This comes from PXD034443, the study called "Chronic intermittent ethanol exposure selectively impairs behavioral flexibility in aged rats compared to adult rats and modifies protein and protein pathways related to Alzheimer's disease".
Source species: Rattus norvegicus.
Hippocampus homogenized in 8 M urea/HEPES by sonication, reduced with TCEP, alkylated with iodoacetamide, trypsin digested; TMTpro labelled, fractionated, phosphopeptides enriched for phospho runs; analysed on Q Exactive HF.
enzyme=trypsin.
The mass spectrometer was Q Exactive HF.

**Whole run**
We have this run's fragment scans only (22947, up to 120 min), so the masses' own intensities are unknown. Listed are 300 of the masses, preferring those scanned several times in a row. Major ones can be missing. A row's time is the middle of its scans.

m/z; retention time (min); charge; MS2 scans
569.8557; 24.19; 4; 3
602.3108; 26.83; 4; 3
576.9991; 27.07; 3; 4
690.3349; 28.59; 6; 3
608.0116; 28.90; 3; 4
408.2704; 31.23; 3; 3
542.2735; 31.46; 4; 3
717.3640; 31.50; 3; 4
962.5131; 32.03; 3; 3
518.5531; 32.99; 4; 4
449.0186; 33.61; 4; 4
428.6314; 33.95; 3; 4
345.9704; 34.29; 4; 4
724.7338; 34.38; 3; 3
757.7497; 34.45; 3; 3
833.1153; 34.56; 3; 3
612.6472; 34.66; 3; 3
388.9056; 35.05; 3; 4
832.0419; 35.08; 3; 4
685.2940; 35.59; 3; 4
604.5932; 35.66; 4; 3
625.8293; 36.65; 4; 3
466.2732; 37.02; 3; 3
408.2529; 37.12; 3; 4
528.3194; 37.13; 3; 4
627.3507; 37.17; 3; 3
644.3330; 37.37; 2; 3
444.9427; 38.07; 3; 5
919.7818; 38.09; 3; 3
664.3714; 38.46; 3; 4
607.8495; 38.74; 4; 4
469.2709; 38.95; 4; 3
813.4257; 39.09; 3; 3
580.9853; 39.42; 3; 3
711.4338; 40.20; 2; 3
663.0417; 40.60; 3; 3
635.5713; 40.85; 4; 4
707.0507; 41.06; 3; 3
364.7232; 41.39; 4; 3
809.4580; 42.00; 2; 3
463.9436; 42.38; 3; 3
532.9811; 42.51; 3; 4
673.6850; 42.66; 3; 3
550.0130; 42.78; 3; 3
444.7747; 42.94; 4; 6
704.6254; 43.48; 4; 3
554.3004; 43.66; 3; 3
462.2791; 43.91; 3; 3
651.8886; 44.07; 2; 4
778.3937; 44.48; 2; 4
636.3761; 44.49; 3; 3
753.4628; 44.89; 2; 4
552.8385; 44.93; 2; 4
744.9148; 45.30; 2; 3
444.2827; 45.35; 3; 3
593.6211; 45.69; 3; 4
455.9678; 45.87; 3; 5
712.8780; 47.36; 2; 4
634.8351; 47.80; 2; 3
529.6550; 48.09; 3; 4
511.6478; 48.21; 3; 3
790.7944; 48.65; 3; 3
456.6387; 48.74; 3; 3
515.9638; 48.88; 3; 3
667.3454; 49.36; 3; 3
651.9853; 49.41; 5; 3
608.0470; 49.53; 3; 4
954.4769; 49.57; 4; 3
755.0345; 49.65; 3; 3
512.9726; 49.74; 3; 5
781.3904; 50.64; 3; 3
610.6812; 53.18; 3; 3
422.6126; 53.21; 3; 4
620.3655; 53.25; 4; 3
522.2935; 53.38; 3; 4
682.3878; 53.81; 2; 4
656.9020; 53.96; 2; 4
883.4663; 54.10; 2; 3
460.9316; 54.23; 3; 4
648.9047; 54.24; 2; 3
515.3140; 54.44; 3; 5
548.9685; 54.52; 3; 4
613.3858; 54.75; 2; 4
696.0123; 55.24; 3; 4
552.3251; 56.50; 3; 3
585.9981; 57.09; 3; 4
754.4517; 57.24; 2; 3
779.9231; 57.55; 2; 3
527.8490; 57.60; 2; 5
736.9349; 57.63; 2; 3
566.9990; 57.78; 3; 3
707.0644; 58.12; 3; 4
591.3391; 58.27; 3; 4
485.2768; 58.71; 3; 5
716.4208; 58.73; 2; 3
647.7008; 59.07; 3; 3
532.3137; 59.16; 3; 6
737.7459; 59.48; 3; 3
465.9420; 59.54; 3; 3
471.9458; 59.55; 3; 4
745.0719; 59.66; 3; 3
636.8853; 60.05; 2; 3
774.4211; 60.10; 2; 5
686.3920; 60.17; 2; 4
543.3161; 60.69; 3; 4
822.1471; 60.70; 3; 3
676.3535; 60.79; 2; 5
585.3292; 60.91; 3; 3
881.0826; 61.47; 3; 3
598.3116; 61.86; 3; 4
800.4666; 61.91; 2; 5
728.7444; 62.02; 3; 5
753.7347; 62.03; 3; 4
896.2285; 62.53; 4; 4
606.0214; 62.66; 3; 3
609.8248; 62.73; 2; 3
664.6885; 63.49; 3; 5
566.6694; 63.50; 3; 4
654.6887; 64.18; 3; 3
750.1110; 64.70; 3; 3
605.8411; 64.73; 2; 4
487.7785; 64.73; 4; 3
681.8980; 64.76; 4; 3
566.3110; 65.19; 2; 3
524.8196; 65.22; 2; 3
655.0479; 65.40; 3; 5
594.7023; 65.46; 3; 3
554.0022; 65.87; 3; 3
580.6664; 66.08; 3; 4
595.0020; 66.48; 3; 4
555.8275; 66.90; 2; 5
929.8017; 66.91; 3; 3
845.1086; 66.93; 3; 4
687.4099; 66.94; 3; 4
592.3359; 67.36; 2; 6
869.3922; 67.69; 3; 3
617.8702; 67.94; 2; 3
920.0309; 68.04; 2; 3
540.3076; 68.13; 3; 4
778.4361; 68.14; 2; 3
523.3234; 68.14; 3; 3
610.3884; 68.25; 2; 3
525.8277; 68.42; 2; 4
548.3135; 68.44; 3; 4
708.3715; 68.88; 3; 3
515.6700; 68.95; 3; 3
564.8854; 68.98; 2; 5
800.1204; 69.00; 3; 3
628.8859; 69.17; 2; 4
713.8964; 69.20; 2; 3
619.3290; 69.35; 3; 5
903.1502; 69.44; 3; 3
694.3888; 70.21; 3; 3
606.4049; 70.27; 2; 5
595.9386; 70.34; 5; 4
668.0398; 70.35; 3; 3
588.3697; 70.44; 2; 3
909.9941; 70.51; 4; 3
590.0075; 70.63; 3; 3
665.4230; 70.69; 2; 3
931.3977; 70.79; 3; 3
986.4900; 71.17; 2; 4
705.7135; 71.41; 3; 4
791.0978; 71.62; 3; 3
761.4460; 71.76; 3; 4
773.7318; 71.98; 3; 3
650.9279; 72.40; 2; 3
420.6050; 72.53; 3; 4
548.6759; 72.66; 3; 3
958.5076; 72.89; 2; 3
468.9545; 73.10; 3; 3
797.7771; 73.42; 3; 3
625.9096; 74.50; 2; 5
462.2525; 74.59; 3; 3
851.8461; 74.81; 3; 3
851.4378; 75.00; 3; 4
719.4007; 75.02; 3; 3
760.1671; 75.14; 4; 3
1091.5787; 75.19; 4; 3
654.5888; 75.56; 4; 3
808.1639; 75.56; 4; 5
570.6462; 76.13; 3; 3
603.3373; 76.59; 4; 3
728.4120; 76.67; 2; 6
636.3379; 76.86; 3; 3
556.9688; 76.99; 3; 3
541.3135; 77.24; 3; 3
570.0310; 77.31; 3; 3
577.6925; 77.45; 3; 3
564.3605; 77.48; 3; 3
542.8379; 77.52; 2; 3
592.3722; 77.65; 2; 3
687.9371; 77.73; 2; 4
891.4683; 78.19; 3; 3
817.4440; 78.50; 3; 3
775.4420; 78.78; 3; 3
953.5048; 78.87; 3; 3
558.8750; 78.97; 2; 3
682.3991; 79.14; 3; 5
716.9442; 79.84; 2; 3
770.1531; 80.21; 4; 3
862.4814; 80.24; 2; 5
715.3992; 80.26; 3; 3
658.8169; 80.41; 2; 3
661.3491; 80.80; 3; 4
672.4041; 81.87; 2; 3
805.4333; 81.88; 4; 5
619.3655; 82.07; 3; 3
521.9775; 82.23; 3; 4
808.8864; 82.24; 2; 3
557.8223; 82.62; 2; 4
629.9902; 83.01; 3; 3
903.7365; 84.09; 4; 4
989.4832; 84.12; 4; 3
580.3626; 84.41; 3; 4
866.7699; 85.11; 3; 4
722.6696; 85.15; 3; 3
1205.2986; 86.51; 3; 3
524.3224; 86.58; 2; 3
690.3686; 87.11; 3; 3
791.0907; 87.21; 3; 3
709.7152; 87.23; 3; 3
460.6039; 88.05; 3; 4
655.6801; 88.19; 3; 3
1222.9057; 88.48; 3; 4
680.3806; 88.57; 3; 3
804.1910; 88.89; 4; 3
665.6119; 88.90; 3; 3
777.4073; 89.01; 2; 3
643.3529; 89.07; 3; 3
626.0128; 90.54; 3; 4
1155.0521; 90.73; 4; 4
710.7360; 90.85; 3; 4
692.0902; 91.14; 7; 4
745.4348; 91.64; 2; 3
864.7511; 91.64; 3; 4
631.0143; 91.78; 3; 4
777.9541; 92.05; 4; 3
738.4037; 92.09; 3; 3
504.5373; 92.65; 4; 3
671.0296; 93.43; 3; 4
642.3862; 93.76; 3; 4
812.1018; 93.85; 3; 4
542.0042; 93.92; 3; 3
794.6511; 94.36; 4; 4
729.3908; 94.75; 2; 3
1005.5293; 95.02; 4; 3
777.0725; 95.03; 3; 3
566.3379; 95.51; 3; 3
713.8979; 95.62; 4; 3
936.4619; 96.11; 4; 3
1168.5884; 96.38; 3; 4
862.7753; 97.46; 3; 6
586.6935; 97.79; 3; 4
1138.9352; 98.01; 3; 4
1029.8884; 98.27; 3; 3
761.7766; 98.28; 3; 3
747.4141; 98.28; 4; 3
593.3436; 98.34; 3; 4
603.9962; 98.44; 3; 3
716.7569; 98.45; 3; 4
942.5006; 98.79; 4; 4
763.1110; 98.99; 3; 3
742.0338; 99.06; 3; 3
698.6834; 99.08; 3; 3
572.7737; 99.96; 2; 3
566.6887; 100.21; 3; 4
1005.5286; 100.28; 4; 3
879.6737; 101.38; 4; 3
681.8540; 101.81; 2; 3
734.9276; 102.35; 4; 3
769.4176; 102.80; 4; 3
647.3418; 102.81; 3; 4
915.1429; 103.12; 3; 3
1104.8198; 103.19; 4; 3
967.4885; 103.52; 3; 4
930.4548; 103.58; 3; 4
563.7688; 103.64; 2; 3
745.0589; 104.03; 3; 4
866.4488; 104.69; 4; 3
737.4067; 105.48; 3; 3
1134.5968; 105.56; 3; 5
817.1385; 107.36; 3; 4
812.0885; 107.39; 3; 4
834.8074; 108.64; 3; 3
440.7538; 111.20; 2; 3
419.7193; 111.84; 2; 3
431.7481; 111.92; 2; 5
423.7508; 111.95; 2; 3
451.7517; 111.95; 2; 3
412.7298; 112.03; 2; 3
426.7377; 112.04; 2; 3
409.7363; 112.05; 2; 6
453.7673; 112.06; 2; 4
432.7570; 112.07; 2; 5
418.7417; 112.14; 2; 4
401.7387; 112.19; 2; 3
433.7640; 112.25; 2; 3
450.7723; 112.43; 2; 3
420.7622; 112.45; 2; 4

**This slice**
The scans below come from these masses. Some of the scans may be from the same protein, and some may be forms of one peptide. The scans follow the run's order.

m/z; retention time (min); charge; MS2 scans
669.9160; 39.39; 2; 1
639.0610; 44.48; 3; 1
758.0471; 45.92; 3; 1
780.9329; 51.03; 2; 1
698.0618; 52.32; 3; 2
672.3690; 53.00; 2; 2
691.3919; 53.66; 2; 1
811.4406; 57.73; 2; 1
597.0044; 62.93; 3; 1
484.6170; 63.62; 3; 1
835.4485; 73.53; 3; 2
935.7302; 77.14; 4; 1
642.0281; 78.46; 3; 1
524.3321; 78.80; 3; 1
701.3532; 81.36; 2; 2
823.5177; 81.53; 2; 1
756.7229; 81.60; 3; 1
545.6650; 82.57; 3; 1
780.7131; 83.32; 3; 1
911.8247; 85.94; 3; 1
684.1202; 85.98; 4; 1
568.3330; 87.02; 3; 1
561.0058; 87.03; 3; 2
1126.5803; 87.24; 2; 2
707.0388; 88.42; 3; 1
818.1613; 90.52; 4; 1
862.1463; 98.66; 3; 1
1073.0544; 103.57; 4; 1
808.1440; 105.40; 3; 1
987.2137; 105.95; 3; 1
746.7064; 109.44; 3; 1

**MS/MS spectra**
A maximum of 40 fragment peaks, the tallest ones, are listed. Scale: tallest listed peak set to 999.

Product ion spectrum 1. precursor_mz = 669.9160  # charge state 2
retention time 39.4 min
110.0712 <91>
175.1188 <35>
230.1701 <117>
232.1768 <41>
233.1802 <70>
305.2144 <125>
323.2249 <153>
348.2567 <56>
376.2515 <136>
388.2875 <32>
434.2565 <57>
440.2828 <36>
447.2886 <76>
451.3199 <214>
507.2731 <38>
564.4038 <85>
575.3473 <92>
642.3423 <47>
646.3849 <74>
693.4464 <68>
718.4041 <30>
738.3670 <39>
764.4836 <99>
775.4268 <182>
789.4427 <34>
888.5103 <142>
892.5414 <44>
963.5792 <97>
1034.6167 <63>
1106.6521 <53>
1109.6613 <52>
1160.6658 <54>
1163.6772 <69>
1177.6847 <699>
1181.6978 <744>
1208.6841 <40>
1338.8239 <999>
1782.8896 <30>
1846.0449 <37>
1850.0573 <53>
Labelled peaks: y1 (451.32); y2 (564.40); y3 (693.45); y4 (764.48); y5 (892.54); y6 (963.58); b1 (376.25); b2 (447.29); b3 (575.35); b4 (646.38); b5 (775.43); b6 (888.51); a1 (348.26); precursor (1338.82); tag ion (305.21)
Peptide: [+304.2071]-AAQAELK[+304.2071] - good

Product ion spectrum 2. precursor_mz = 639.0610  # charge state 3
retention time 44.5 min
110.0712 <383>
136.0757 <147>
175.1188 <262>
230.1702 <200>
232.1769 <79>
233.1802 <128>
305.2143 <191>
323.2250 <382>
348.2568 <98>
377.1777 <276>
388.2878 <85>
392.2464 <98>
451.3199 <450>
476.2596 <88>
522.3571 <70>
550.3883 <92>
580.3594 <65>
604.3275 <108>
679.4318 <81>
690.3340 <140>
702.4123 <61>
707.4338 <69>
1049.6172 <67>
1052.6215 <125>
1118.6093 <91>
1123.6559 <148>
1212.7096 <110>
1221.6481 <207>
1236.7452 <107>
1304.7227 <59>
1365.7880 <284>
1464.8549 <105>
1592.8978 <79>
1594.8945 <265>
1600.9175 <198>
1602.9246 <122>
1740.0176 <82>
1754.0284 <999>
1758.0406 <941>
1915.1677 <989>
Labelled peaks: y1 (451.32); y2 (550.39); y3 (679.43); y7 (1049.62); b4 (1052.62); b5 (1123.66); b6 (1236.75); b7 (1365.79); b8 (1464.85); precursor (1915.17); tag ion (305.21)
Peptide: [+304.2071]-K[+304.2071]EGEALEVK[+304.2071] - firm

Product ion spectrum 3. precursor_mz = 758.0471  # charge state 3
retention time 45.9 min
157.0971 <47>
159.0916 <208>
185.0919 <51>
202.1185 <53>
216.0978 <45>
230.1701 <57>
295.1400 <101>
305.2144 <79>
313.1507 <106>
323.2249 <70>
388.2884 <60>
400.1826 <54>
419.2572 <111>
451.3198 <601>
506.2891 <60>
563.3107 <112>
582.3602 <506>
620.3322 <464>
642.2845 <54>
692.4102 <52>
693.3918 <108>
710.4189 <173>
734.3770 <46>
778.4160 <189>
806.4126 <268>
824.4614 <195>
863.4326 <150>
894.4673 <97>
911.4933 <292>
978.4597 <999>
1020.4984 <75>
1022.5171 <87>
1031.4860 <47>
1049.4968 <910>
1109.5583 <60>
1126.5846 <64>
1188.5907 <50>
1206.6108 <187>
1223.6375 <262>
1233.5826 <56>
Labelled peaks: y1 (451.32); y2 (582.36); y3 (710.42); y4 (824.46); y5 (911.49); y7 (1126.58); y8 (1223.64); b1 (419.26); b2 (506.29); b3 (563.31); b4 (620.33); b5 (806.41); b6 (863.43); b7 (978.46); b8 (1049.50); b10 (1233.58); y3-H2O (692.41); y3-NH3 (693.39); y5-NH3 (894.47); y6-NH3 (1022.52); y7-NH3 (1109.56); y8-NH3 (1206.61); b8-H2O (1031.49); a5 (778.42); int. PS-CO (157.10); int. PS (185.09); int. SQ (216.10); int. PSQ-H2O (295.14); int. PSQ (313.15); int. PSQS (400.18); int. PSQSNQ (642.28); W immonium (159.09); tag ion (305.21)
Peptide: [+304.2071]-NSGGWGDAPSQSNQMK[+304.2071] - firm

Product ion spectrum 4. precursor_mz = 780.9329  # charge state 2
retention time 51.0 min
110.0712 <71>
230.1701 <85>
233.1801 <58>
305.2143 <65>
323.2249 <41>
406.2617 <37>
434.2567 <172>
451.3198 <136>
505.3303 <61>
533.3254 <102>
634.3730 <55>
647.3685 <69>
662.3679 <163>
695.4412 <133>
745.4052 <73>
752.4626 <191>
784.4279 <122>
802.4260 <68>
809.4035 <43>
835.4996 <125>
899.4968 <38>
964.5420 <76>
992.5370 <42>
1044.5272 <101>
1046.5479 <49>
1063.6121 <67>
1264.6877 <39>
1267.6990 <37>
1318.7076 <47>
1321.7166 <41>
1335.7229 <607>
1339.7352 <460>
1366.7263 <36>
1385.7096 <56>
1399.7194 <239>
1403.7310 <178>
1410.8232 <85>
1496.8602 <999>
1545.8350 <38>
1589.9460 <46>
Labelled peaks: y1 (451.32); y3 (695.44); y4 (752.46); y5 (899.50); b1 (434.26); b2 (533.33); b3 (662.37); b4 (809.40); y5-CH4SO (835.50); y6-CH4SO (964.54); y7-CH4SO (1063.61); b4-CH4SO (745.41); b5-CH4SO (802.43); b7-CH4SO (1046.55); a1 (406.26); a2 (505.33); a3 (634.37); tag ion (305.21)
Peptide: [+304.2071]-EVEM[+15.9949]GPFK[+304.2071] - firm

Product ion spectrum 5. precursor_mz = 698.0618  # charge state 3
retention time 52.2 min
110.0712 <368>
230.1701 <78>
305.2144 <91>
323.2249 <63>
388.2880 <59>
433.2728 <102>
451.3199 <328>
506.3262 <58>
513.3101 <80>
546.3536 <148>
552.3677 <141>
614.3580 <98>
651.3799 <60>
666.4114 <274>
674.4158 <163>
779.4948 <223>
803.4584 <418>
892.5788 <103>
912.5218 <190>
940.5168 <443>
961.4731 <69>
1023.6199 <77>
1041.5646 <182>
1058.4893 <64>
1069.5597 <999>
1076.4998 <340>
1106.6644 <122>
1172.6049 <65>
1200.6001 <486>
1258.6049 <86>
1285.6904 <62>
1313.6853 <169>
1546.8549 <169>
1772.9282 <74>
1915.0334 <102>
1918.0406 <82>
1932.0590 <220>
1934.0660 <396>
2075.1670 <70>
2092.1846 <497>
Labelled peaks: y1 (451.32); y2 (552.37); y3 (666.41); y4 (779.49); y5 (892.58); y6 (1023.62); b1 (433.27); b2 (546.35); b3 (674.42); b4 (803.46); b5 (940.52); b6 (1069.56); b7 (1200.60); b8 (1313.69); a5 (912.52); a6 (1041.56); a7 (1172.60); a8 (1285.69); precursor (2092.18); H immonium (110.07); tag ion (305.21)
Peptide: [+304.2071]-QLQEHEMLLNTK[+304.2071] - firm

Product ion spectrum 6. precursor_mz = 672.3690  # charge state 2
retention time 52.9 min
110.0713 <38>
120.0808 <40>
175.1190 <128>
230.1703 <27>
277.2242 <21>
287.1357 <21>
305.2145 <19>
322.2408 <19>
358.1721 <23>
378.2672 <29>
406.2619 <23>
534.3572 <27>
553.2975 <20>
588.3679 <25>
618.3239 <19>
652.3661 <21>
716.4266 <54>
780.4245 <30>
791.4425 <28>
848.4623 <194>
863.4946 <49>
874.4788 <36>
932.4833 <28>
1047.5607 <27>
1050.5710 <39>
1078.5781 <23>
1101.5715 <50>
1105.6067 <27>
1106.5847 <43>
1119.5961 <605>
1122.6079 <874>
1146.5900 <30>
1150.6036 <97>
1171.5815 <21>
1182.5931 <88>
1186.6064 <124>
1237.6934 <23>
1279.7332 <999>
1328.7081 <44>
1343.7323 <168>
Labelled peaks: y1 (175.12); y6 (791.44); b1 (406.26); b2 (553.30); b3 (652.37); b4 (780.42); y2-NH3 (287.14); y7-CH4SO (874.48); b3-CH4SO (588.37); b4-CH4SO (716.43); b5-CH4SO (863.49); a1 (378.27); precursor (1343.73); F immonium (120.08); tag ion (305.21)
Peptide: [+304.2071]-TM[+15.9949]VQFLER - good

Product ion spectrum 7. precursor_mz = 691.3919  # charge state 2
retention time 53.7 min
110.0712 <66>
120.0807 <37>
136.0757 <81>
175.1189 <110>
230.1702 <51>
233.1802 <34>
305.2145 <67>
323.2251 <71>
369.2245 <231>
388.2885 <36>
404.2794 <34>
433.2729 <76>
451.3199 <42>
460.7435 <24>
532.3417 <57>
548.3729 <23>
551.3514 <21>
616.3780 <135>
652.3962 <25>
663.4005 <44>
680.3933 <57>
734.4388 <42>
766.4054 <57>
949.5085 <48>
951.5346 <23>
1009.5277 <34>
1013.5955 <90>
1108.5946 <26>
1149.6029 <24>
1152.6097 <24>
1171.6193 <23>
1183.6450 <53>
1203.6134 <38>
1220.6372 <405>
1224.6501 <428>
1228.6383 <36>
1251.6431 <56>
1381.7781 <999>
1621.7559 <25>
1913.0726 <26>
Labelled peaks: y1 (175.12); y6 (616.38); y9 (949.51); b1 (433.27); b4 (766.41); b7 (1009.53); b8 (1108.59); precursor (1381.78); F immonium (120.08); tag ion (305.21)
Peptide: [+304.2071]-QAFN[+0.9840]ATAVVR - fair

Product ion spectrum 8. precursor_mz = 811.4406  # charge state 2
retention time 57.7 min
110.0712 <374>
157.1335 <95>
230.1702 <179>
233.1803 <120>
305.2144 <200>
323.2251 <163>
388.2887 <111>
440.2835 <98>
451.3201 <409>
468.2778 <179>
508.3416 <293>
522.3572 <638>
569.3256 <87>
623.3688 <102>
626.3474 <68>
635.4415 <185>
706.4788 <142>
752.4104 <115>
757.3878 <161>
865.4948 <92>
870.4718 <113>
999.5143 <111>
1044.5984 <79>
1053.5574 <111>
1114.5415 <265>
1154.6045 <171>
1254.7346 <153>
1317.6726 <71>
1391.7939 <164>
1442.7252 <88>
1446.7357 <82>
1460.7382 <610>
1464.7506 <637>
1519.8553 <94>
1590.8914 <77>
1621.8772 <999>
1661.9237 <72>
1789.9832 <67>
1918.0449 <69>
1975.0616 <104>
Labelled peaks: y1 (451.32); y2 (508.34); y3 (623.37); y4 (752.41); y5 (865.49); y7 (1053.56); y8 (1154.60); b1 (468.28); b2 (569.33); b3 (626.35); b4 (757.39); b5 (870.47); b6 (999.51); b7 (1114.54); a1 (440.28); precursor (1621.88); tag ion (305.21)
Peptide: [+304.2071]-YTGMLEDGK[+304.2071] - firm

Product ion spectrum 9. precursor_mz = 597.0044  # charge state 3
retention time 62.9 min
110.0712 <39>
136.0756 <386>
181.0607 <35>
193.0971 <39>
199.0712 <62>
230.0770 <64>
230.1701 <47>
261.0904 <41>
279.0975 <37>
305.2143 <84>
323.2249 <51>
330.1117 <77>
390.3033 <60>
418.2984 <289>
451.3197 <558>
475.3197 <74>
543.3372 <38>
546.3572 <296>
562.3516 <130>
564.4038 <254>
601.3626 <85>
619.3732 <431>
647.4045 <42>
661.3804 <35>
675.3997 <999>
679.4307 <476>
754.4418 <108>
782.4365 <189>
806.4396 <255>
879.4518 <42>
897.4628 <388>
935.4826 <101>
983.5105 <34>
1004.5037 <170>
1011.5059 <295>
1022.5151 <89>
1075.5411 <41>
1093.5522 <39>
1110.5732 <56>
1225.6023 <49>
Labelled peaks: y1 (451.32); y2 (564.40); y3 (679.43); b1 (418.30); b2 (475.32); b3 (562.35); b4 (619.37); b5 (782.44); b6 (897.46); b7 (1011.51); b8 (1110.57); b9 (1225.60); b4-H2O (601.36); b6-H2O (879.45); b8-NH3 (1093.55); a1 (390.30); a5 (754.44); a7 (983.51); int. DN (230.08); int. YD (279.10); Y immonium (136.08); tag ion (305.21)
Peptide: [+304.2071]-IGSGYDNVDIK[+304.2071] - firm

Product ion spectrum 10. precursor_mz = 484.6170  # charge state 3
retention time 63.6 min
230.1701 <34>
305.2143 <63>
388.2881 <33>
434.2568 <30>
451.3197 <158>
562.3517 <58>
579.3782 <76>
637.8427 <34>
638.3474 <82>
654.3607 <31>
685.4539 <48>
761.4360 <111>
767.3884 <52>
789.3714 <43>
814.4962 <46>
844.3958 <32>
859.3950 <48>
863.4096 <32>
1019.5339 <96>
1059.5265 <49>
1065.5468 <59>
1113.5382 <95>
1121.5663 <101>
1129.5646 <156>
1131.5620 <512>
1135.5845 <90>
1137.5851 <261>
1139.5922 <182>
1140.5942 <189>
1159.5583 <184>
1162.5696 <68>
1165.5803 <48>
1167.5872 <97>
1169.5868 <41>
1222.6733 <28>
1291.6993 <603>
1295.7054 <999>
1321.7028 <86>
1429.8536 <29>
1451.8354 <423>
Labelled peaks: y1 (451.32); y4 (814.50); b3 (638.35); b4 (789.37); precursor (1451.84); tag ion (305.21)
Peptide: [+304.2071]-GFEEVIK[+304.2071] with a sodium ion in place of a proton (+21.982 Da) (unlocalised) - speculative

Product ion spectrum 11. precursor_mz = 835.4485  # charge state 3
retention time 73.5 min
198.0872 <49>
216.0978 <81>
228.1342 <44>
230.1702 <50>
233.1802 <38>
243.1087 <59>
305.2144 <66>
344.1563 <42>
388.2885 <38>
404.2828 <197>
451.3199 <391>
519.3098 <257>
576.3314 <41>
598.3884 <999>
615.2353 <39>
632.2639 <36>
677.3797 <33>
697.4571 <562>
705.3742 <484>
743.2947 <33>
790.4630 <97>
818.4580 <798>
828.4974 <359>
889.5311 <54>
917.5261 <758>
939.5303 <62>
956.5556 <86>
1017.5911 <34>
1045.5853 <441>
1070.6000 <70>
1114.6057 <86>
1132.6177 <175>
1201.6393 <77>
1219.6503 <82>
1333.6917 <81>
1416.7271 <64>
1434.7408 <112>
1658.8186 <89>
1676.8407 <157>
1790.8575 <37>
Labelled peaks: y1 (451.32); y2 (598.39); y3 (697.46); y4 (828.50); y5 (956.56); y6 (1070.60); b1 (404.28); b2 (519.31); b3 (576.33); b4 (705.37); b5 (818.46); b6 (917.53); b7 (1045.59); b8 (1132.62); b9 (1219.65); b10 (1333.69); b11 (1434.74); b13 (1676.84); y5-NH3 (939.53); b8-H2O (1114.61); b9-H2O (1201.64); b11-H2O (1416.73); b13-H2O (1658.82); b14-NH3 (1790.86); a4 (677.38); a5 (790.46); a6 (889.53); a7 (1017.59); int. QS-H2O (198.09); int. QS (216.10); int. VQ (228.13); int. NQ (243.11); int. TNQ (344.16); tag ion (305.21)
Peptide: [+304.2071]-VN[+0.9840]GEIVQSSNTNQMVFK[+304.2071] - firm

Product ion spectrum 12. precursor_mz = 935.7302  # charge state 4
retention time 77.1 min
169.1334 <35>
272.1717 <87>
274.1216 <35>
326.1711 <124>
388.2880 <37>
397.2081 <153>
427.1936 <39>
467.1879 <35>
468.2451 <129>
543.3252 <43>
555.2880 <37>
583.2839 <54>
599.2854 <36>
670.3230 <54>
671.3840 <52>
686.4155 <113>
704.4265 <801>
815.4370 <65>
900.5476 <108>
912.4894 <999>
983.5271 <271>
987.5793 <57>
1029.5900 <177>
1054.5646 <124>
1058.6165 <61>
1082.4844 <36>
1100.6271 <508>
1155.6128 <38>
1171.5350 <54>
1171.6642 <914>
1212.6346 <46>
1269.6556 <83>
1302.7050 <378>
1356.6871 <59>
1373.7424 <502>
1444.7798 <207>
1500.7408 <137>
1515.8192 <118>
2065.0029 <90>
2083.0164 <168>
Labelled peaks: y2 (272.17); y5 (543.33); y7 (671.38); y9 (815.44); y10 (912.49); y11 (983.53); y12 (1054.56); y13 (1155.61); y14 (1212.63); y15 (1269.66); y16 (1356.69); y18 (1500.74); y25 (2083.02); b4 (704.43); b6 (900.55); b7 (1029.59); b8 (1100.63); b9 (1171.66); b10 (1302.71); b11 (1373.74); b12 (1444.78); b13 (1515.82); y25-H2O (2065.00); b4-H2O (686.42); int. AAM (274.12); int. PVE (326.17); int. PVEA (397.21); int. PASGN (427.19); int. PVEAA (468.25); int. PVEAAM (599.29)
Peptide: [+42.0106]-AASK[+304.2071]PVEAAMAAAAAPASGNGVGSSGGTAAPGSGAGTLPR - firm

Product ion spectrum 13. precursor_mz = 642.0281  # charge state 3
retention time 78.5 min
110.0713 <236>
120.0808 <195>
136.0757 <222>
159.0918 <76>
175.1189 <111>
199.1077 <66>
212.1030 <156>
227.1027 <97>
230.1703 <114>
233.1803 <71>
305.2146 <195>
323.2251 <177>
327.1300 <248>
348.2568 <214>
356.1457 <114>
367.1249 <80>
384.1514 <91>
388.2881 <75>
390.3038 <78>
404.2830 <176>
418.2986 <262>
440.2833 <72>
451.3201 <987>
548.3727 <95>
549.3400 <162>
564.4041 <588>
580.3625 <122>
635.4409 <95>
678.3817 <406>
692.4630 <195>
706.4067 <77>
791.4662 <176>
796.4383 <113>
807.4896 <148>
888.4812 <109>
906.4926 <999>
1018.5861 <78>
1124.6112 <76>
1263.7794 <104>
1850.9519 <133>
Labelled peaks: y1 (451.32); y2 (564.40); y3 (635.44); y4 (692.46); y5 (807.49); y7 (1018.59); b1 (418.30); b2 (549.34); b3 (678.38); b4 (791.47); b5 (906.49); b5-H2O (888.48); a1 (390.30); int. PN (212.10); int. DPN (327.13); int. PNDG (384.15); tag ion (305.21)
Peptide: [+304.2071]-IMELDPNDGALK[+304.2071] - firm

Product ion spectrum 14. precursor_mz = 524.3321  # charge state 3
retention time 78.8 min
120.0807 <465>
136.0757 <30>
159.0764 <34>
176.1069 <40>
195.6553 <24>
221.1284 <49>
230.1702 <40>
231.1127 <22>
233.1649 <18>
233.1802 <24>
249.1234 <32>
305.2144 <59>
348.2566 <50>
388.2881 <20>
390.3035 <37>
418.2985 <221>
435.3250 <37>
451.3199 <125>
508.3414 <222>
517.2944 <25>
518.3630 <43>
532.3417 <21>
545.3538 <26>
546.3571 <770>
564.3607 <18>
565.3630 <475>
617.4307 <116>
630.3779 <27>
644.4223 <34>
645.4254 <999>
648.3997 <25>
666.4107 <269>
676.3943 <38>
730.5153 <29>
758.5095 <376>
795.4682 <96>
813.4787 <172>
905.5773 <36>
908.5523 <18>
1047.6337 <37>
Labelled peaks: y1 (451.32); y2 (508.34); y3 (565.36); y4 (666.41); y5 (813.48); b1 (418.30); b2 (546.36); b3 (645.43); b4 (758.51); b5 (905.58); y4-H2O (648.40); y5-H2O (795.47); y6-H2O (908.55); a1 (390.30); a2 (518.36); a3 (617.43); a4 (730.52); int. TG (159.08); int. FT-CO (221.13); int. FT-H2O (231.11); int. FT (249.12); F immonium (120.08); tag ion (305.21)
Peptide: [+304.2071]-IQVIFTGGK[+304.2071] - firm

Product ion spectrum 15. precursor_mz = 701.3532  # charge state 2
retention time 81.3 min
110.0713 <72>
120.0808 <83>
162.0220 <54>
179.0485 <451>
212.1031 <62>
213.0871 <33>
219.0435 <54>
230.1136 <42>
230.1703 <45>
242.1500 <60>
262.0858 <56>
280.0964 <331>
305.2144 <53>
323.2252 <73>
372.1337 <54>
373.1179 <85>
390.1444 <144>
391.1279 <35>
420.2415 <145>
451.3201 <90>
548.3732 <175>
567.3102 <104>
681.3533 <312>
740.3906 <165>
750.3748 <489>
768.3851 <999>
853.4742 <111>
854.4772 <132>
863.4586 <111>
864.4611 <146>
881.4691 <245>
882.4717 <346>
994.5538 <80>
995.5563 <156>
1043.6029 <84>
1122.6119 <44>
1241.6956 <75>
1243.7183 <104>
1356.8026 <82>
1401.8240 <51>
Labelled peaks: y1 (179.05); y2 (280.10); b1 (420.24); b2 (567.31); b3 (681.35); b4 (768.39); b5 (881.47); b6 (994.55); b7 (1122.61); y2-H2O (262.09); y3-H2O (390.14); y3-NH3 (391.13); b4-H2O (750.37); b5-H2O (863.46); a4 (740.39); a5 (853.47); int. QT-H2O (212.10); int. QT (230.11); int. IQ (242.15); F immonium (120.08); tag ion (305.21)
Peptide: [+304.2071]-DFNSIIQTC[+57.0215] - firm

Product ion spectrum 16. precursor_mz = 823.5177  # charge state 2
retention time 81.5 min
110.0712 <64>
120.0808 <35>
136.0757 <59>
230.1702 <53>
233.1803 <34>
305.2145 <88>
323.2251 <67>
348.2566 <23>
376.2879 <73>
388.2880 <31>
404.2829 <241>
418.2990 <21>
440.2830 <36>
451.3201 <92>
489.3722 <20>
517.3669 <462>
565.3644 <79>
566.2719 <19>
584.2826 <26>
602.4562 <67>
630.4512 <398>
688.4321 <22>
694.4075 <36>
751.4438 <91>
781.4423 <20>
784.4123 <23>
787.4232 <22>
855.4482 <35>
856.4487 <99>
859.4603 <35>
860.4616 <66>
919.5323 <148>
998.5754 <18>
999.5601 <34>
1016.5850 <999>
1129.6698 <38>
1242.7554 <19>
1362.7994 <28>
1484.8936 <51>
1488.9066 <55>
Labelled peaks: y1 (451.32); y2 (565.36); y3 (751.44); y5 (919.53); y6 (1016.59); y7 (1129.67); y8 (1242.76); b1 (404.28); b2 (517.37); b3 (630.45); y6-NH3 (999.56); a1 (376.29); a2 (489.37); a3 (602.46); int. PPAWN (566.27); tag ion (305.21)
Peptide: [+304.2071]-VLIPPAWNK[+304.2071] - firm

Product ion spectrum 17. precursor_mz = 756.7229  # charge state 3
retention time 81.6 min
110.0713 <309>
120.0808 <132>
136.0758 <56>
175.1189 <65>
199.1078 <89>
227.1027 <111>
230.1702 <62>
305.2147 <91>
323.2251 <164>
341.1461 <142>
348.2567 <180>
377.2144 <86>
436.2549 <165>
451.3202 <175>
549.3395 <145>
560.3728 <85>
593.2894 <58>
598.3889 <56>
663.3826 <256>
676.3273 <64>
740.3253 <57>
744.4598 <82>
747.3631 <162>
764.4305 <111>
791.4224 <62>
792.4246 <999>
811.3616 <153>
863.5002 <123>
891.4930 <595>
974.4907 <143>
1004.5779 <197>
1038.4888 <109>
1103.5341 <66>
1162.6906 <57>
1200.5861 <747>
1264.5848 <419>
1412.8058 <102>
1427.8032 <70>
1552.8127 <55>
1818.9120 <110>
Labelled peaks: y1 (175.12); y3 (377.21); y5 (593.29); y6 (740.33); y7 (811.36); y9 (1038.49); y11 (1264.58); b1 (436.25); b2 (549.34); b3 (663.38); b4 (792.42); b5 (891.49); b6 (1004.58); y6-CH4SO (676.33); y7-CH4SO (747.36); y9-CH4SO (974.49); y10-CH4SO (1103.53); y11-CH4SO (1200.59); a4 (764.43); a5 (863.50); int. PE-CO (199.11); int. PE (227.10); int. PEN (341.15); tag ion (305.21)
Peptide: [+304.2071]-MLNEVIPENLAM[+15.9949]TDTTR - firm

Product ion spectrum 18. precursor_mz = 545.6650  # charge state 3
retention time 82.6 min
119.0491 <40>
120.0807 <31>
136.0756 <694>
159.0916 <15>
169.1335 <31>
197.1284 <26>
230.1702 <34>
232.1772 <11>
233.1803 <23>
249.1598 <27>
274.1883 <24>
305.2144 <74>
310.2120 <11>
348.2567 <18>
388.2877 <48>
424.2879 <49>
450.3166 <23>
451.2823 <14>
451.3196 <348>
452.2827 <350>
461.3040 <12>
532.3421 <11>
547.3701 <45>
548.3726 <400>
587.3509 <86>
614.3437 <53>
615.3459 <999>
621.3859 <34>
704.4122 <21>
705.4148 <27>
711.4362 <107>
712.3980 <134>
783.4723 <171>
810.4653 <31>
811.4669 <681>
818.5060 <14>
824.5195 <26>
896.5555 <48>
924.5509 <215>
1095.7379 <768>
Labelled peaks: y1 (451.32); y2 (548.37); y3 (711.44); y4 (824.52); b1 (452.28); b2 (615.35); b3 (712.40); b4 (811.47); b5 (924.55); a1 (424.29); a2 (587.35); a4 (783.47); a5 (896.56); int. PV-CO (169.13); int. PV (197.13); int. PVL (310.21); F immonium (120.08); Y immonium (136.08); tag ion (305.21)
Peptide: [+304.2071]-FYPVLYPK[+304.2071] - firm

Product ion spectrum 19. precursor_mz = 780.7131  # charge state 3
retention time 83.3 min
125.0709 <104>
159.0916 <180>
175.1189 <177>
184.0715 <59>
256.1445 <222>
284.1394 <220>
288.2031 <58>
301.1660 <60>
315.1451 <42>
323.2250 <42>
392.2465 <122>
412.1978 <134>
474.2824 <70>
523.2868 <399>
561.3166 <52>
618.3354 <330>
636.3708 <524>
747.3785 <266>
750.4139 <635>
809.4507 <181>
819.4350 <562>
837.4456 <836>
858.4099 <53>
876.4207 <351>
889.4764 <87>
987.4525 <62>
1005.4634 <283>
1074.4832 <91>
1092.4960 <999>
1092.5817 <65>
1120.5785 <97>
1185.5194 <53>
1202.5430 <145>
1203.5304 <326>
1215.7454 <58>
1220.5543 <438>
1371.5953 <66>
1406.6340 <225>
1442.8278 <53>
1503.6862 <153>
Labelled peaks: y1 (175.12); y2 (288.20); y3 (474.28); y4 (561.32); y5 (618.34); y6 (747.38); y7 (876.42); y8 (1005.46); y9 (1092.50); y10 (1220.55); y11 (1406.63); y12 (1503.69); b1 (392.25); b2 (523.29); b3 (636.37); b4 (750.41); b5 (837.45); b7 (1120.58); y7-H2O (858.41); y8-H2O (987.45); y9-H2O (1074.48); y10-H2O (1202.54); y10-NH3 (1203.53); b5-H2O (819.44); a5 (809.45); a7 (1092.58); int. PW-CO (256.14); int. PW (284.14); int. WQ (315.15); int. PWQ (412.20); W immonium (159.09)
Peptide: [+304.2071]-SMLNSPWQSEEEGSWLR - firm

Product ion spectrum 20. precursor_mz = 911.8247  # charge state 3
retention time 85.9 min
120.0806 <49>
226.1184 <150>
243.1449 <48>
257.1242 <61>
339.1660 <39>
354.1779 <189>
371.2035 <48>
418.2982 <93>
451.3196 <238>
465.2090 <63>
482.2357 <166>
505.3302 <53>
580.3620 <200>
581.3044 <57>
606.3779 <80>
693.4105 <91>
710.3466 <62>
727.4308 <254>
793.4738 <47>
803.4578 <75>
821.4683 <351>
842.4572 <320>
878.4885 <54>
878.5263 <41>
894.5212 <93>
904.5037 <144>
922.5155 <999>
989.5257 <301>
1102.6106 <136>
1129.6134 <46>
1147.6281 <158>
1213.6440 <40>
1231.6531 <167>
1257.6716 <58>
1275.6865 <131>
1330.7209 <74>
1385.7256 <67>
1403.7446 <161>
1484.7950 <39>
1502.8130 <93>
Labelled peaks: y1 (451.32); y2 (580.36); y3 (727.43); y4 (842.46); y5 (989.53); y6 (1102.61); y7 (1231.65); y8 (1330.72); b1 (418.30); b2 (505.33); b3 (606.38); b4 (693.41); b5 (821.47); b6 (922.52); b8 (1147.63); b9 (1275.69); b10 (1403.74); b11 (1502.81); y7-H2O (1213.64); b5-H2O (803.46); b6-H2O (904.50); b8-H2O (1129.61); b9-H2O (1257.67); b10-H2O (1385.73); b11-H2O (1484.80); a5 (793.47); a6 (894.52); int. PQ (226.12); int. QQ (257.12); int. PQQ (354.18); int. PQQQ (482.24); int. PQQQV (581.30); int. PQQQVE (710.35); F immonium (120.08)
Peptide: [+304.2071]-LSTSQTPQQQVELFDFEK[+304.2071] - firm

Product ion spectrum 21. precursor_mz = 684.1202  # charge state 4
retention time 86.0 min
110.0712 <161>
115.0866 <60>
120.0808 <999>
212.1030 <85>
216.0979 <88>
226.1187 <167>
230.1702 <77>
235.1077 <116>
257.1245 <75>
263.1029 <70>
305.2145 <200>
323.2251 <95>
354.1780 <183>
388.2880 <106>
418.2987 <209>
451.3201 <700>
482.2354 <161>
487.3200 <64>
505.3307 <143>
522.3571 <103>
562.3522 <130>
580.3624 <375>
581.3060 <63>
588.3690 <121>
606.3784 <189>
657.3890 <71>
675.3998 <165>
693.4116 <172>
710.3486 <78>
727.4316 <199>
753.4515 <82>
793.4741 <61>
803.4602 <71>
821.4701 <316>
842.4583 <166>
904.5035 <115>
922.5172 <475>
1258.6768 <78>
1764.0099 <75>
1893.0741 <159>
The same neutral mass as scan 20, at another charge and at about the same time. The peaks in common include that scan's b3, b4, b5, b6, y1, y2, y3 and y4.
Labelled peaks: y1 (451.32); y2 (580.36); y3 (727.43); y4 (842.46); b1 (418.30); b2 (505.33); b3 (606.38); b4 (693.41); b5 (821.47); b6 (922.52); y2-H2O (562.35); b2-H2O (487.32); b3-H2O (588.37); b4-H2O (675.40); b5-H2O (803.46); b6-H2O (904.50); a5 (793.47); int. SQ (216.10); int. PQ (226.12); int. FD-CO (235.11); int. QQ (257.12); int. FD (263.10); int. PQQ (354.18); int. PQQQ (482.24); int. PQQQV (581.31); int. PQQQVE (710.35); F immonium (120.08); tag ion (305.21)
Peptide: [+304.2071]-LSTSQTPQQQVELFDFEK[+304.2071] - firm

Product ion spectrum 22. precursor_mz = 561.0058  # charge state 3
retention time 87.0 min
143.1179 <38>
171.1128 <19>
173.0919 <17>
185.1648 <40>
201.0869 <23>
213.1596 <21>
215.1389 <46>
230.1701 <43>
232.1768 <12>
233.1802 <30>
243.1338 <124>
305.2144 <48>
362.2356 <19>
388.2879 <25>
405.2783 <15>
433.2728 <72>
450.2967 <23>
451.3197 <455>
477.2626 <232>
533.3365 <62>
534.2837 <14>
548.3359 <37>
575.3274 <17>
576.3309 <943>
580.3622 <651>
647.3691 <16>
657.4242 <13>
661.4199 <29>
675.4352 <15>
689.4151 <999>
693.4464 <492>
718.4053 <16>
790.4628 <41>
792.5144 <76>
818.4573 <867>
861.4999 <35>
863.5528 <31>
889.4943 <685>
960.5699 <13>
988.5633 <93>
Labelled peaks: y1 (451.32); y2 (580.36); y3 (693.45); y4 (792.51); y5 (863.55); b1 (362.24); b2 (477.26); b3 (576.33); b4 (689.42); b5 (818.46); b6 (889.49); b7 (988.56); y3-H2O (675.44); a3 (548.34); a4 (661.42); a5 (790.46); a6 (861.50); a7 (960.57); int. AV-CO (143.12); int. AV (171.11); int. EA-CO (173.09); int. VL-CO (185.16); int. EA (201.09); int. VL (213.16); int. LE-CO (215.14); int. LE (243.13); tag ion (305.21)
Peptide: [+304.2071]-GDVLEAVLEK[+304.2071] - firm

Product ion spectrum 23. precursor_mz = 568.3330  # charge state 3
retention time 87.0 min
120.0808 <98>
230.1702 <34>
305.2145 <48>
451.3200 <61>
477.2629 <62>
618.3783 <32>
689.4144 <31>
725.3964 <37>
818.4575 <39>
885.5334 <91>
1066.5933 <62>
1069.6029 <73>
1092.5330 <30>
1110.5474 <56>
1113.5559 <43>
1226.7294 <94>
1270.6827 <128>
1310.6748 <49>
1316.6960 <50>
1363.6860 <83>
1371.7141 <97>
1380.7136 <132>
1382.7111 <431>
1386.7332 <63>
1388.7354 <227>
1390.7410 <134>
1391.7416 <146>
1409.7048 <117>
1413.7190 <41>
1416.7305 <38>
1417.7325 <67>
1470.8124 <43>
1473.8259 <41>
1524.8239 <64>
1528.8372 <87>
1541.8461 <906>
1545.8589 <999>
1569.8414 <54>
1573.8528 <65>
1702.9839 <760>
Labelled peaks: none made
Peptide: not identified

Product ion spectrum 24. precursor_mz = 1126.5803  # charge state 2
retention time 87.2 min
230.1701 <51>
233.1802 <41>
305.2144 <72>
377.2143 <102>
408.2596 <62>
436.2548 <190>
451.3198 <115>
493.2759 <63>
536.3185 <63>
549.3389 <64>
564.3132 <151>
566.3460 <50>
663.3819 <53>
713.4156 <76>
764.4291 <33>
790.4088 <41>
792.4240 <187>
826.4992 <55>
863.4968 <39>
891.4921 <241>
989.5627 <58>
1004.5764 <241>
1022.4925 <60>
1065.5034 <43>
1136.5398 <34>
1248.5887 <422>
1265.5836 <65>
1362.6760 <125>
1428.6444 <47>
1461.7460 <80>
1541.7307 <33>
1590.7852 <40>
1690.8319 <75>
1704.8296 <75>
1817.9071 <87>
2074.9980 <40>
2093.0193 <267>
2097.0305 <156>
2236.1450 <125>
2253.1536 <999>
Compared with scan 17, this peptide measures about 16.00 Da lighter. Recurring here: scan 17's b1, b2, b3, b4, b5, b6 and y3. Moved by the same mass: scan 17's y9 to 1022.49, y11 to 1248.59.
Labelled peaks: y3 (377.21); y9 (1022.49); y11 (1248.59); b1 (436.25); b2 (549.34); b3 (663.38); b4 (792.42); b5 (891.49); b6 (1004.58); a1 (408.26); a4 (764.43); a5 (863.50); tag ion (305.21)
Peptide: [+304.2071]-MLNEVIPENLAMTDTTR - firm

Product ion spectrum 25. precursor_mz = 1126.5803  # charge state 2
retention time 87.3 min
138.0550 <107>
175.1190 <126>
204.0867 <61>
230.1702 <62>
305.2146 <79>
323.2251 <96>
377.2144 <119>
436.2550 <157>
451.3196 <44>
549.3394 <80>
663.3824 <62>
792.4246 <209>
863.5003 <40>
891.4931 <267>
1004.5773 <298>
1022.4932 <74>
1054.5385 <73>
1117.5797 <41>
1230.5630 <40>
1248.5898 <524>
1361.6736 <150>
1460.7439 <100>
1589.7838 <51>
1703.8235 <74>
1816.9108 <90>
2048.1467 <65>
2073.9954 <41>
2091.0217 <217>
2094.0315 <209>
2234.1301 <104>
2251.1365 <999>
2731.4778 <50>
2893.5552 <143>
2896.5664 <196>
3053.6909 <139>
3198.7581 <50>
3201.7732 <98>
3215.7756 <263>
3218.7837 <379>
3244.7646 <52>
Same precursor as scan 24 and at about the same time. Shared peaks include that scan's b2, b3, b4, b5, b6, y3, y9 and y11.
Labelled peaks: y1 (175.12); y3 (377.21); y9 (1022.49); y11 (1248.59); y12 (1361.67); y13 (1460.74); y14 (1589.78); y15 (1703.82); y16 (1816.91); b1 (436.26); b2 (549.34); b3 (663.38); b4 (792.42); b5 (891.49); b6 (1004.58); a5 (863.50); precursor-H2O 2+ (1117.58); tag ion (305.21)
Peptide: [+304.2071]-MLNEVIPENLAMTDTTR - firm

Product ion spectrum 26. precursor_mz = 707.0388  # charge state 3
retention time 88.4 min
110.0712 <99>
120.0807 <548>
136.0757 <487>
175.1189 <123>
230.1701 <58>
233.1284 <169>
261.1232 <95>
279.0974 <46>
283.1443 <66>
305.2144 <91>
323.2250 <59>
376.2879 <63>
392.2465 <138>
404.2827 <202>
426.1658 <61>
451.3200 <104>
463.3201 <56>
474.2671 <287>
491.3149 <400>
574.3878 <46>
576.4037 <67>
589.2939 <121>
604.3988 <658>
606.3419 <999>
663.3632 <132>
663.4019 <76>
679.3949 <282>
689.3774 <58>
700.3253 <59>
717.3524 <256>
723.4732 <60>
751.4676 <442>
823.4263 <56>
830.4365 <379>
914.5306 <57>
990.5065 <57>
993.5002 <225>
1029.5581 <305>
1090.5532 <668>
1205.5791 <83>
Labelled peaks: y1 (175.12); y4 (474.27); y5 (589.29); y6 (717.35); y7 (830.44); y8 (993.50); y9 (1090.55); y10 (1205.58); b1 (392.25); b2 (491.31); b3 (604.40); b4 (751.47); b5 (914.53); b6 (1029.56); y6-NH3 (700.33); a2 (463.32); a3 (576.40); a4 (723.47); int. PY-CO (233.13); int. PY (261.12); int. YD (279.10); int. FYD (426.17); F immonium (120.08); Y immonium (136.08); tag ion (305.21)
Peptide: [+304.2071]-SVIFYDPYLQDGIER - firm

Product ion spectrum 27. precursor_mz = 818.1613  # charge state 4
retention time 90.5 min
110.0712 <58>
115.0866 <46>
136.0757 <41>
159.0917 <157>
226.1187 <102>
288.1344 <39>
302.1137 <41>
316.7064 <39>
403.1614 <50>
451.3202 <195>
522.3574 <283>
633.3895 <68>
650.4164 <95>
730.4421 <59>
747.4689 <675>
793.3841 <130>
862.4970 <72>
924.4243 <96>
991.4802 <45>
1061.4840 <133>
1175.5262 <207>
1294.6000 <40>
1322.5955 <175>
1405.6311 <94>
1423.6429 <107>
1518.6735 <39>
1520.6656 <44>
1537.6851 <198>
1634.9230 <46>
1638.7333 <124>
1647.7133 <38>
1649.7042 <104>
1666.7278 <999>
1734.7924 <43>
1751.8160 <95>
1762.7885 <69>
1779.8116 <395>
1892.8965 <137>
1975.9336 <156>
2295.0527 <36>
Labelled peaks: y1 (451.32); y2 (522.36); y3 (650.42); y4 (747.47); y5 (862.50); b4 (793.38); b5 (924.42); b6 (1061.48); b7 (1175.53); b8 (1322.60); b9 (1423.64); b10 (1537.69); b11 (1666.73); b12 (1779.81); b13 (1892.90); b16 (2295.05); y3-NH3 (633.39); y4-NH3 (730.44); b9-H2O (1405.63); b10-NH3 (1520.67); b11-NH3 (1649.70); b12-NH3 (1762.79); b14-H2O (1975.93); a8 (1294.60); a11 (1638.73); a12 (1751.82); int. PQ (226.12); int. TW (288.13); int. WD (302.11); int. TWD (403.16); H immonium (110.07); W immonium (159.09)
Peptide: [+304.2071]-C[+57.0215]VNDMHNFTNEILTWDLDPQAK[+304.2071] - firm

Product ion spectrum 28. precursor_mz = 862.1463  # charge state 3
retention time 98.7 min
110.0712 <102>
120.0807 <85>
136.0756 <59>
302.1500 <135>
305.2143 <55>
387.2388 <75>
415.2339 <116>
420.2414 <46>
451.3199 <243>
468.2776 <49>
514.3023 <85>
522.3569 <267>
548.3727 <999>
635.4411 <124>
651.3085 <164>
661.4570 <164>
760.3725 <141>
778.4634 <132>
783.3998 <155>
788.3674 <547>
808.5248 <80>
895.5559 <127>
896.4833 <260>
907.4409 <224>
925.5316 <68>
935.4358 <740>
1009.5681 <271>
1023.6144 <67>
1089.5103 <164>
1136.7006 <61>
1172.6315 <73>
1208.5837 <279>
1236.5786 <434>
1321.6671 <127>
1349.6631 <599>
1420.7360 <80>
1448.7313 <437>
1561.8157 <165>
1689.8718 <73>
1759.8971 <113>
Labelled peaks: y1 (451.32); y2 (548.37); y3 (661.46); y4 (808.52); y5 (895.56); y6 (1023.61); y7 (1136.70); b1 (420.24); b3 (651.31); b4 (788.37); b5 (935.44); b7 (1089.51); b8 (1236.58); b9 (1349.66); b10 (1448.73); b11 (1561.82); b12 (1689.87); a4 (760.37); a5 (907.44); a8 (1208.58); a9 (1321.67); a10 (1420.74); int. FPG (302.15); int. PGFL (415.23); int. PGFLV (514.30); H immonium (110.07); F immonium (120.08); tag ion (305.21)
Peptide: [+304.2071]-DAC[+57.0215]HFPGFLVLQSFLPK[+304.2071] - firm
Looks chimeric with: [+304.2071]-YWELIYEDC[+57.0215]M[+15.9949]DLIAK[+304.2071] [z=3] - y2 (522.36); y3 (635.44); b3 (783.40); b4 (896.48); b5 (1009.57); b6 (1172.63)

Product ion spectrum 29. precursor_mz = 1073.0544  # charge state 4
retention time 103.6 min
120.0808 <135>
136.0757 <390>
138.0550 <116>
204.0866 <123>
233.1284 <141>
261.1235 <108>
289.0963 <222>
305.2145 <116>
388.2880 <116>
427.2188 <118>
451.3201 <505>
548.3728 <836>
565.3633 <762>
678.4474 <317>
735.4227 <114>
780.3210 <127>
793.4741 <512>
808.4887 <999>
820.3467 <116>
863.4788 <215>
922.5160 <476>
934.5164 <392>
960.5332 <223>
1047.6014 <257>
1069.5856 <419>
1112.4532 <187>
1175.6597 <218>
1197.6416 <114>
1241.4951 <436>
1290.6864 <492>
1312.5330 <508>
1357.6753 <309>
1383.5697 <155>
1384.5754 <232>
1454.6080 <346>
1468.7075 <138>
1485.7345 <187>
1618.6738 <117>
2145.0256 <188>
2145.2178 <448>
Labelled peaks: y1 (451.32); y2 (548.37); y4 (808.49); b4 (735.42); b5 (863.48); b6 (934.52); b7 (1047.60); b8 (1175.66); b9 (1290.69); int. AGC[+57.0215] (289.10); int. PTLD (427.22); int. PYFQED (780.32); F immonium (120.08); Y immonium (136.08); tag ion (305.21)
Peptide: [+304.2071]-ITSEQALQDPYFQEDPLPTLDVFAGC[+57.0215]QIPYPK[+304.2071] - good

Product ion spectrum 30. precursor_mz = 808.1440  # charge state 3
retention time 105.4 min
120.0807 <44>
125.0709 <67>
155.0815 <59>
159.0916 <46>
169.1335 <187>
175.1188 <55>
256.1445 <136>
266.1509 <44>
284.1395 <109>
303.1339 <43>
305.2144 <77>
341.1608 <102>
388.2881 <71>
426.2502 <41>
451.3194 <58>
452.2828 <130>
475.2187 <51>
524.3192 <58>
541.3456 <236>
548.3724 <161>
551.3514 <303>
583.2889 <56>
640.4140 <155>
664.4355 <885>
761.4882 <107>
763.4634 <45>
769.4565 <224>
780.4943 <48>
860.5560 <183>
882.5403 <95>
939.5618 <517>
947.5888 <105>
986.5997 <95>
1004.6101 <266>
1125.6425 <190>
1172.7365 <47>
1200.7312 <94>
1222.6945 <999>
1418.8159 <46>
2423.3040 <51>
Labelled peaks: y1 (175.12); y5 (541.35); y6 (640.41); y7 (769.46); y8 (882.54); y9 (939.56); y10 (1125.64); y11 (1222.69); y13 (1418.82); b1 (452.28); b2 (551.35); b3 (664.44); b4 (761.49); b5 (860.56); b6 (947.59); b7 (1004.61); b9 (1200.73); y5-NH3 (524.32); b7-H2O (986.60); a9 (1172.74); int. GP (155.08); int. PW-CO (256.14); int. PW (284.14); int. PWG (341.16); int. PWGIE (583.29); F immonium (120.08); W immonium (159.09); tag ion (305.21)
Peptide: [+304.2071]-FVLPVSGPVPWGIEVPGVIR - firm

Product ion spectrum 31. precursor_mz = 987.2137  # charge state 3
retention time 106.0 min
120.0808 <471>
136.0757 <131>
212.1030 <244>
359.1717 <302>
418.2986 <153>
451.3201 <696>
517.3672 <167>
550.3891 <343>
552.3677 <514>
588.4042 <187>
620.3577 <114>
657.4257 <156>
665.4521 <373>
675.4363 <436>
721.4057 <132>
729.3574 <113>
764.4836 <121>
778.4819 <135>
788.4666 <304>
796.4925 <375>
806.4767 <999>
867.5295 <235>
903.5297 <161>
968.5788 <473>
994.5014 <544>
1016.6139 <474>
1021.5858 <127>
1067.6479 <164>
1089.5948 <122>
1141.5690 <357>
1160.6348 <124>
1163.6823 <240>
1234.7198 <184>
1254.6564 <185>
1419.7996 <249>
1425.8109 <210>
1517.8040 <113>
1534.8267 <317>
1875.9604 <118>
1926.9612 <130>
Labelled peaks: y1 (451.32); y2 (552.37); y3 (665.45); y4 (796.49); y5 (867.53); y6 (968.58); y7 (1067.65); y10 (1425.81); b1 (418.30); b2 (517.37); b3 (588.40); b4 (675.44); b5 (806.48); b6 (903.53); b7 (1016.61); b8 (1163.68); b9 (1234.72); b11 (1419.80); b12 (1534.83); y4-H2O (778.48); b4-H2O (657.43); b5-H2O (788.47); b12-NH3 (1517.80); b15-NH3 (1875.96); int. PN (212.10); int. PNF (359.17); F immonium (120.08)
Peptide: [+304.2071]-LVASMPLFANADPNFVTAMLTK[+304.2071] - firm

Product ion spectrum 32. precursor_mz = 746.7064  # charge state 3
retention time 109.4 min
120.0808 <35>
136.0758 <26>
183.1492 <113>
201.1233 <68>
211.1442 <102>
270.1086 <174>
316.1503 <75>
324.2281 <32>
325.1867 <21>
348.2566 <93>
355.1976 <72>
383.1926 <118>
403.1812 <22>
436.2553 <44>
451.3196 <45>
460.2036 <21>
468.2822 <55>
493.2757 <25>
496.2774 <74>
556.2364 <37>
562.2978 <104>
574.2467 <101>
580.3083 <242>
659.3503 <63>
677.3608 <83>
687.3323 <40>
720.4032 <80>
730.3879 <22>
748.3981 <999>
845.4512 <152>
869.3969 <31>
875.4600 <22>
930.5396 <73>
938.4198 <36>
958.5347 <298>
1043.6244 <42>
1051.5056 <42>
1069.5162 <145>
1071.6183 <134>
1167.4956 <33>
Labelled peaks: y12 (1167.50); b1 (436.26); b2 (493.28); b3 (580.31); b4 (677.36); b5 (748.40); b6 (845.45); b7 (958.53); b8 (1071.62); y2-H3PO4 (201.12); y3-H3PO4 (316.15); y4-H3PO4 (403.18); y5-H3PO4 (460.20); y7-H3PO4 (574.25); y8-H3PO4 (687.33); y12-H3PO4 (1069.52); b3-H2O (562.30); b4-H2O (659.35); b5-H2O (730.39); a5 (720.40); a7 (930.54); a8 (1043.62); int. PL-CO (183.15); int. PL (211.14); int. PGD (270.11); int. PLL (324.23); int. LPGD (383.19); int. PGDLL (496.28)
Peptide: [+304.2071]-MGSPAPLLPGDLLGGGSDS[+79.9663]I - fair; else [+304.2071]-MGSPAPLLPGDLLGGGS[+79.9663]DSI - speculative

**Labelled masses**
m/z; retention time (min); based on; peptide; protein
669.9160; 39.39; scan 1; [+304.2071]-AAQAELK[+304.2071]; Krt222
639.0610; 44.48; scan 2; [+304.2071]-K[+304.2071]EGEALEVK[+304.2071]; Tomm70
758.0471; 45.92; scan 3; [+304.2071]-NSGGWGDAPSQSNQMK[+304.2071]; Tnrc6b
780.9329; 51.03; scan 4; [+304.2071]-EVEM[+15.9949]GPFK[+304.2071]; Cand1 (or a close relative)
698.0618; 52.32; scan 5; [+304.2071]-QLQEHEMLLNTK[+304.2071]; Krt222
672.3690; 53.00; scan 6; [+304.2071]-TM[+15.9949]VQFLER; Fahd2a
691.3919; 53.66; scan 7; [+304.2071]-QAFN[+0.9840]ATAVVR (uncertain); Camk1d, if the peptide is right
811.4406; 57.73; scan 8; [+304.2071]-YTGMLEDGK[+304.2071]; Fkbp1a
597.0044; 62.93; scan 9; [+304.2071]-IGSGYDNVDIK[+304.2071]; Ctbp2
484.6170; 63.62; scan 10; [+304.2071]-GFEEVIK[+304.2071], carrying a sodium ion in place of a proton (+21.982 Da) at an undetermined site (only a guess); Tomm70, if the peptide is right
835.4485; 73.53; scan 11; [+304.2071]-VN[+0.9840]GEIVQSSNTNQMVFK[+304.2071]; Fahd2a
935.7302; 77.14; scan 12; [+42.0106]-AASK[+304.2071]PVEAAMAAAAAPASGNGVGSSGGTAAPGSGAGTLPR; Tomm70
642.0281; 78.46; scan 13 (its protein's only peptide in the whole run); [+304.2071]-IMELDPNDGALK[+304.2071]; Dync2h1 (rests on one peptide)
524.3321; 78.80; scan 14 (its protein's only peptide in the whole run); [+304.2071]-IQVIFTGGK[+304.2071]; Slc7a10 (rests on one peptide)
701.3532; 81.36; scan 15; [+304.2071]-DFNSIIQTC[+57.0215]; Stx12
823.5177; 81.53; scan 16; [+304.2071]-VLIPPAWNK[+304.2071]; Wdfy3
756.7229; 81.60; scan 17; [+304.2071]-MLNEVIPENLAM[+15.9949]TDTTR; Rtn3
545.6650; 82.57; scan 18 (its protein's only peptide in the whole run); [+304.2071]-FYPVLYPK[+304.2071]; Rap1gap (rests on one peptide)
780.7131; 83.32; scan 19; [+304.2071]-SMLNSPWQSEEEGSWLR; Wdfy3
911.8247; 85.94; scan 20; [+304.2071]-LSTSQTPQQQVELFDFEK[+304.2071]; Cpt1a
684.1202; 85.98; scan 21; [+304.2071]-LSTSQTPQQQVELFDFEK[+304.2071]; Cpt1a
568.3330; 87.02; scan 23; unknown; -
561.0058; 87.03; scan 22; [+304.2071]-GDVLEAVLEK[+304.2071]; Rtn3
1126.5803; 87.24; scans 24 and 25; [+304.2071]-MLNEVIPENLAMTDTTR; Rtn3
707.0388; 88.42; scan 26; [+304.2071]-SVIFYDPYLQDGIER; Ctbp2
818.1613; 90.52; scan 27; [+304.2071]-C[+57.0215]VNDMHNFTNEILTWDLDPQAK[+304.2071]; Rtn3
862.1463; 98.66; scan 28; [+304.2071]-DAC[+57.0215]HFPGFLVLQSFLPK[+304.2071]; Wdfy3
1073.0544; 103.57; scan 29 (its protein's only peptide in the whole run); [+304.2071]-ITSEQALQDPYFQEDPLPTLDVFAGC[+57.0215]QIPYPK[+304.2071]; Cdk19 (rests on one peptide)
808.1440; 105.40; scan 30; [+304.2071]-FVLPVSGPVPWGIEVPGVIR; Oscp1
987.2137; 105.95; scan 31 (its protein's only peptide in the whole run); [+304.2071]-LVASMPLFANADPNFVTAMLTK[+304.2071]; Hcn2 (rests on one peptide)
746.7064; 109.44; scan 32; [+304.2071]-MGSPAPLLPGDLLGGGSDS[+79.9663]I (site uncertain); Tnrc6b

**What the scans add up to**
- Scans 1 and 5: 2 peptides of RCG34143 (Krt222, A6HIX3). These scans cover residues 50-56 and 118-129 of its 295 residues.
- Scans 2 and 12: 2 peptides of Mitochondrial import receptor subunit TOM70 (Tomm70, Q75Q39). These scans cover residues 2-41 and 287-295 of its 610 residues. Scan 10 may belong here too.
- Scans 3 and 32: 2 peptides of Trinucleotide repeat containing adaptor 6B (Tnrc6b, A0A0G2K6R0). These scans cover residues 698-713 and 1856-1875 of its 1875 residues.
- Scans 6 and 11: 2 peptides of Oxaloacetate tautomerase Fahd2a, mitochondrial (Fahd2a, B2RYW9). These scans cover residues 65-72 and 238-254 of its 313 residues.
- Scans 9 and 26: 2 peptides of C-terminal-binding protein 2 (Ctbp2, Q9EQH5). These scans cover residues 104-114 and 205-219 of its 445 residues.
- Scans 16, 19 and 28: 3 peptides of WD repeat and FYVE domain-containing protein 3 (Wdfy3, A0A8I6A7K7). These scans cover residues 1749-1765, 1849-1865 and 3041-3049 of its 3525 residues.
- Scans 17, 22, 24, 25 and 27: 3 peptides of Reticulon-3 (Rtn3, Q6RJR6). These scans cover residues 294-315, 520-536 and 598-607 of its 940 residues.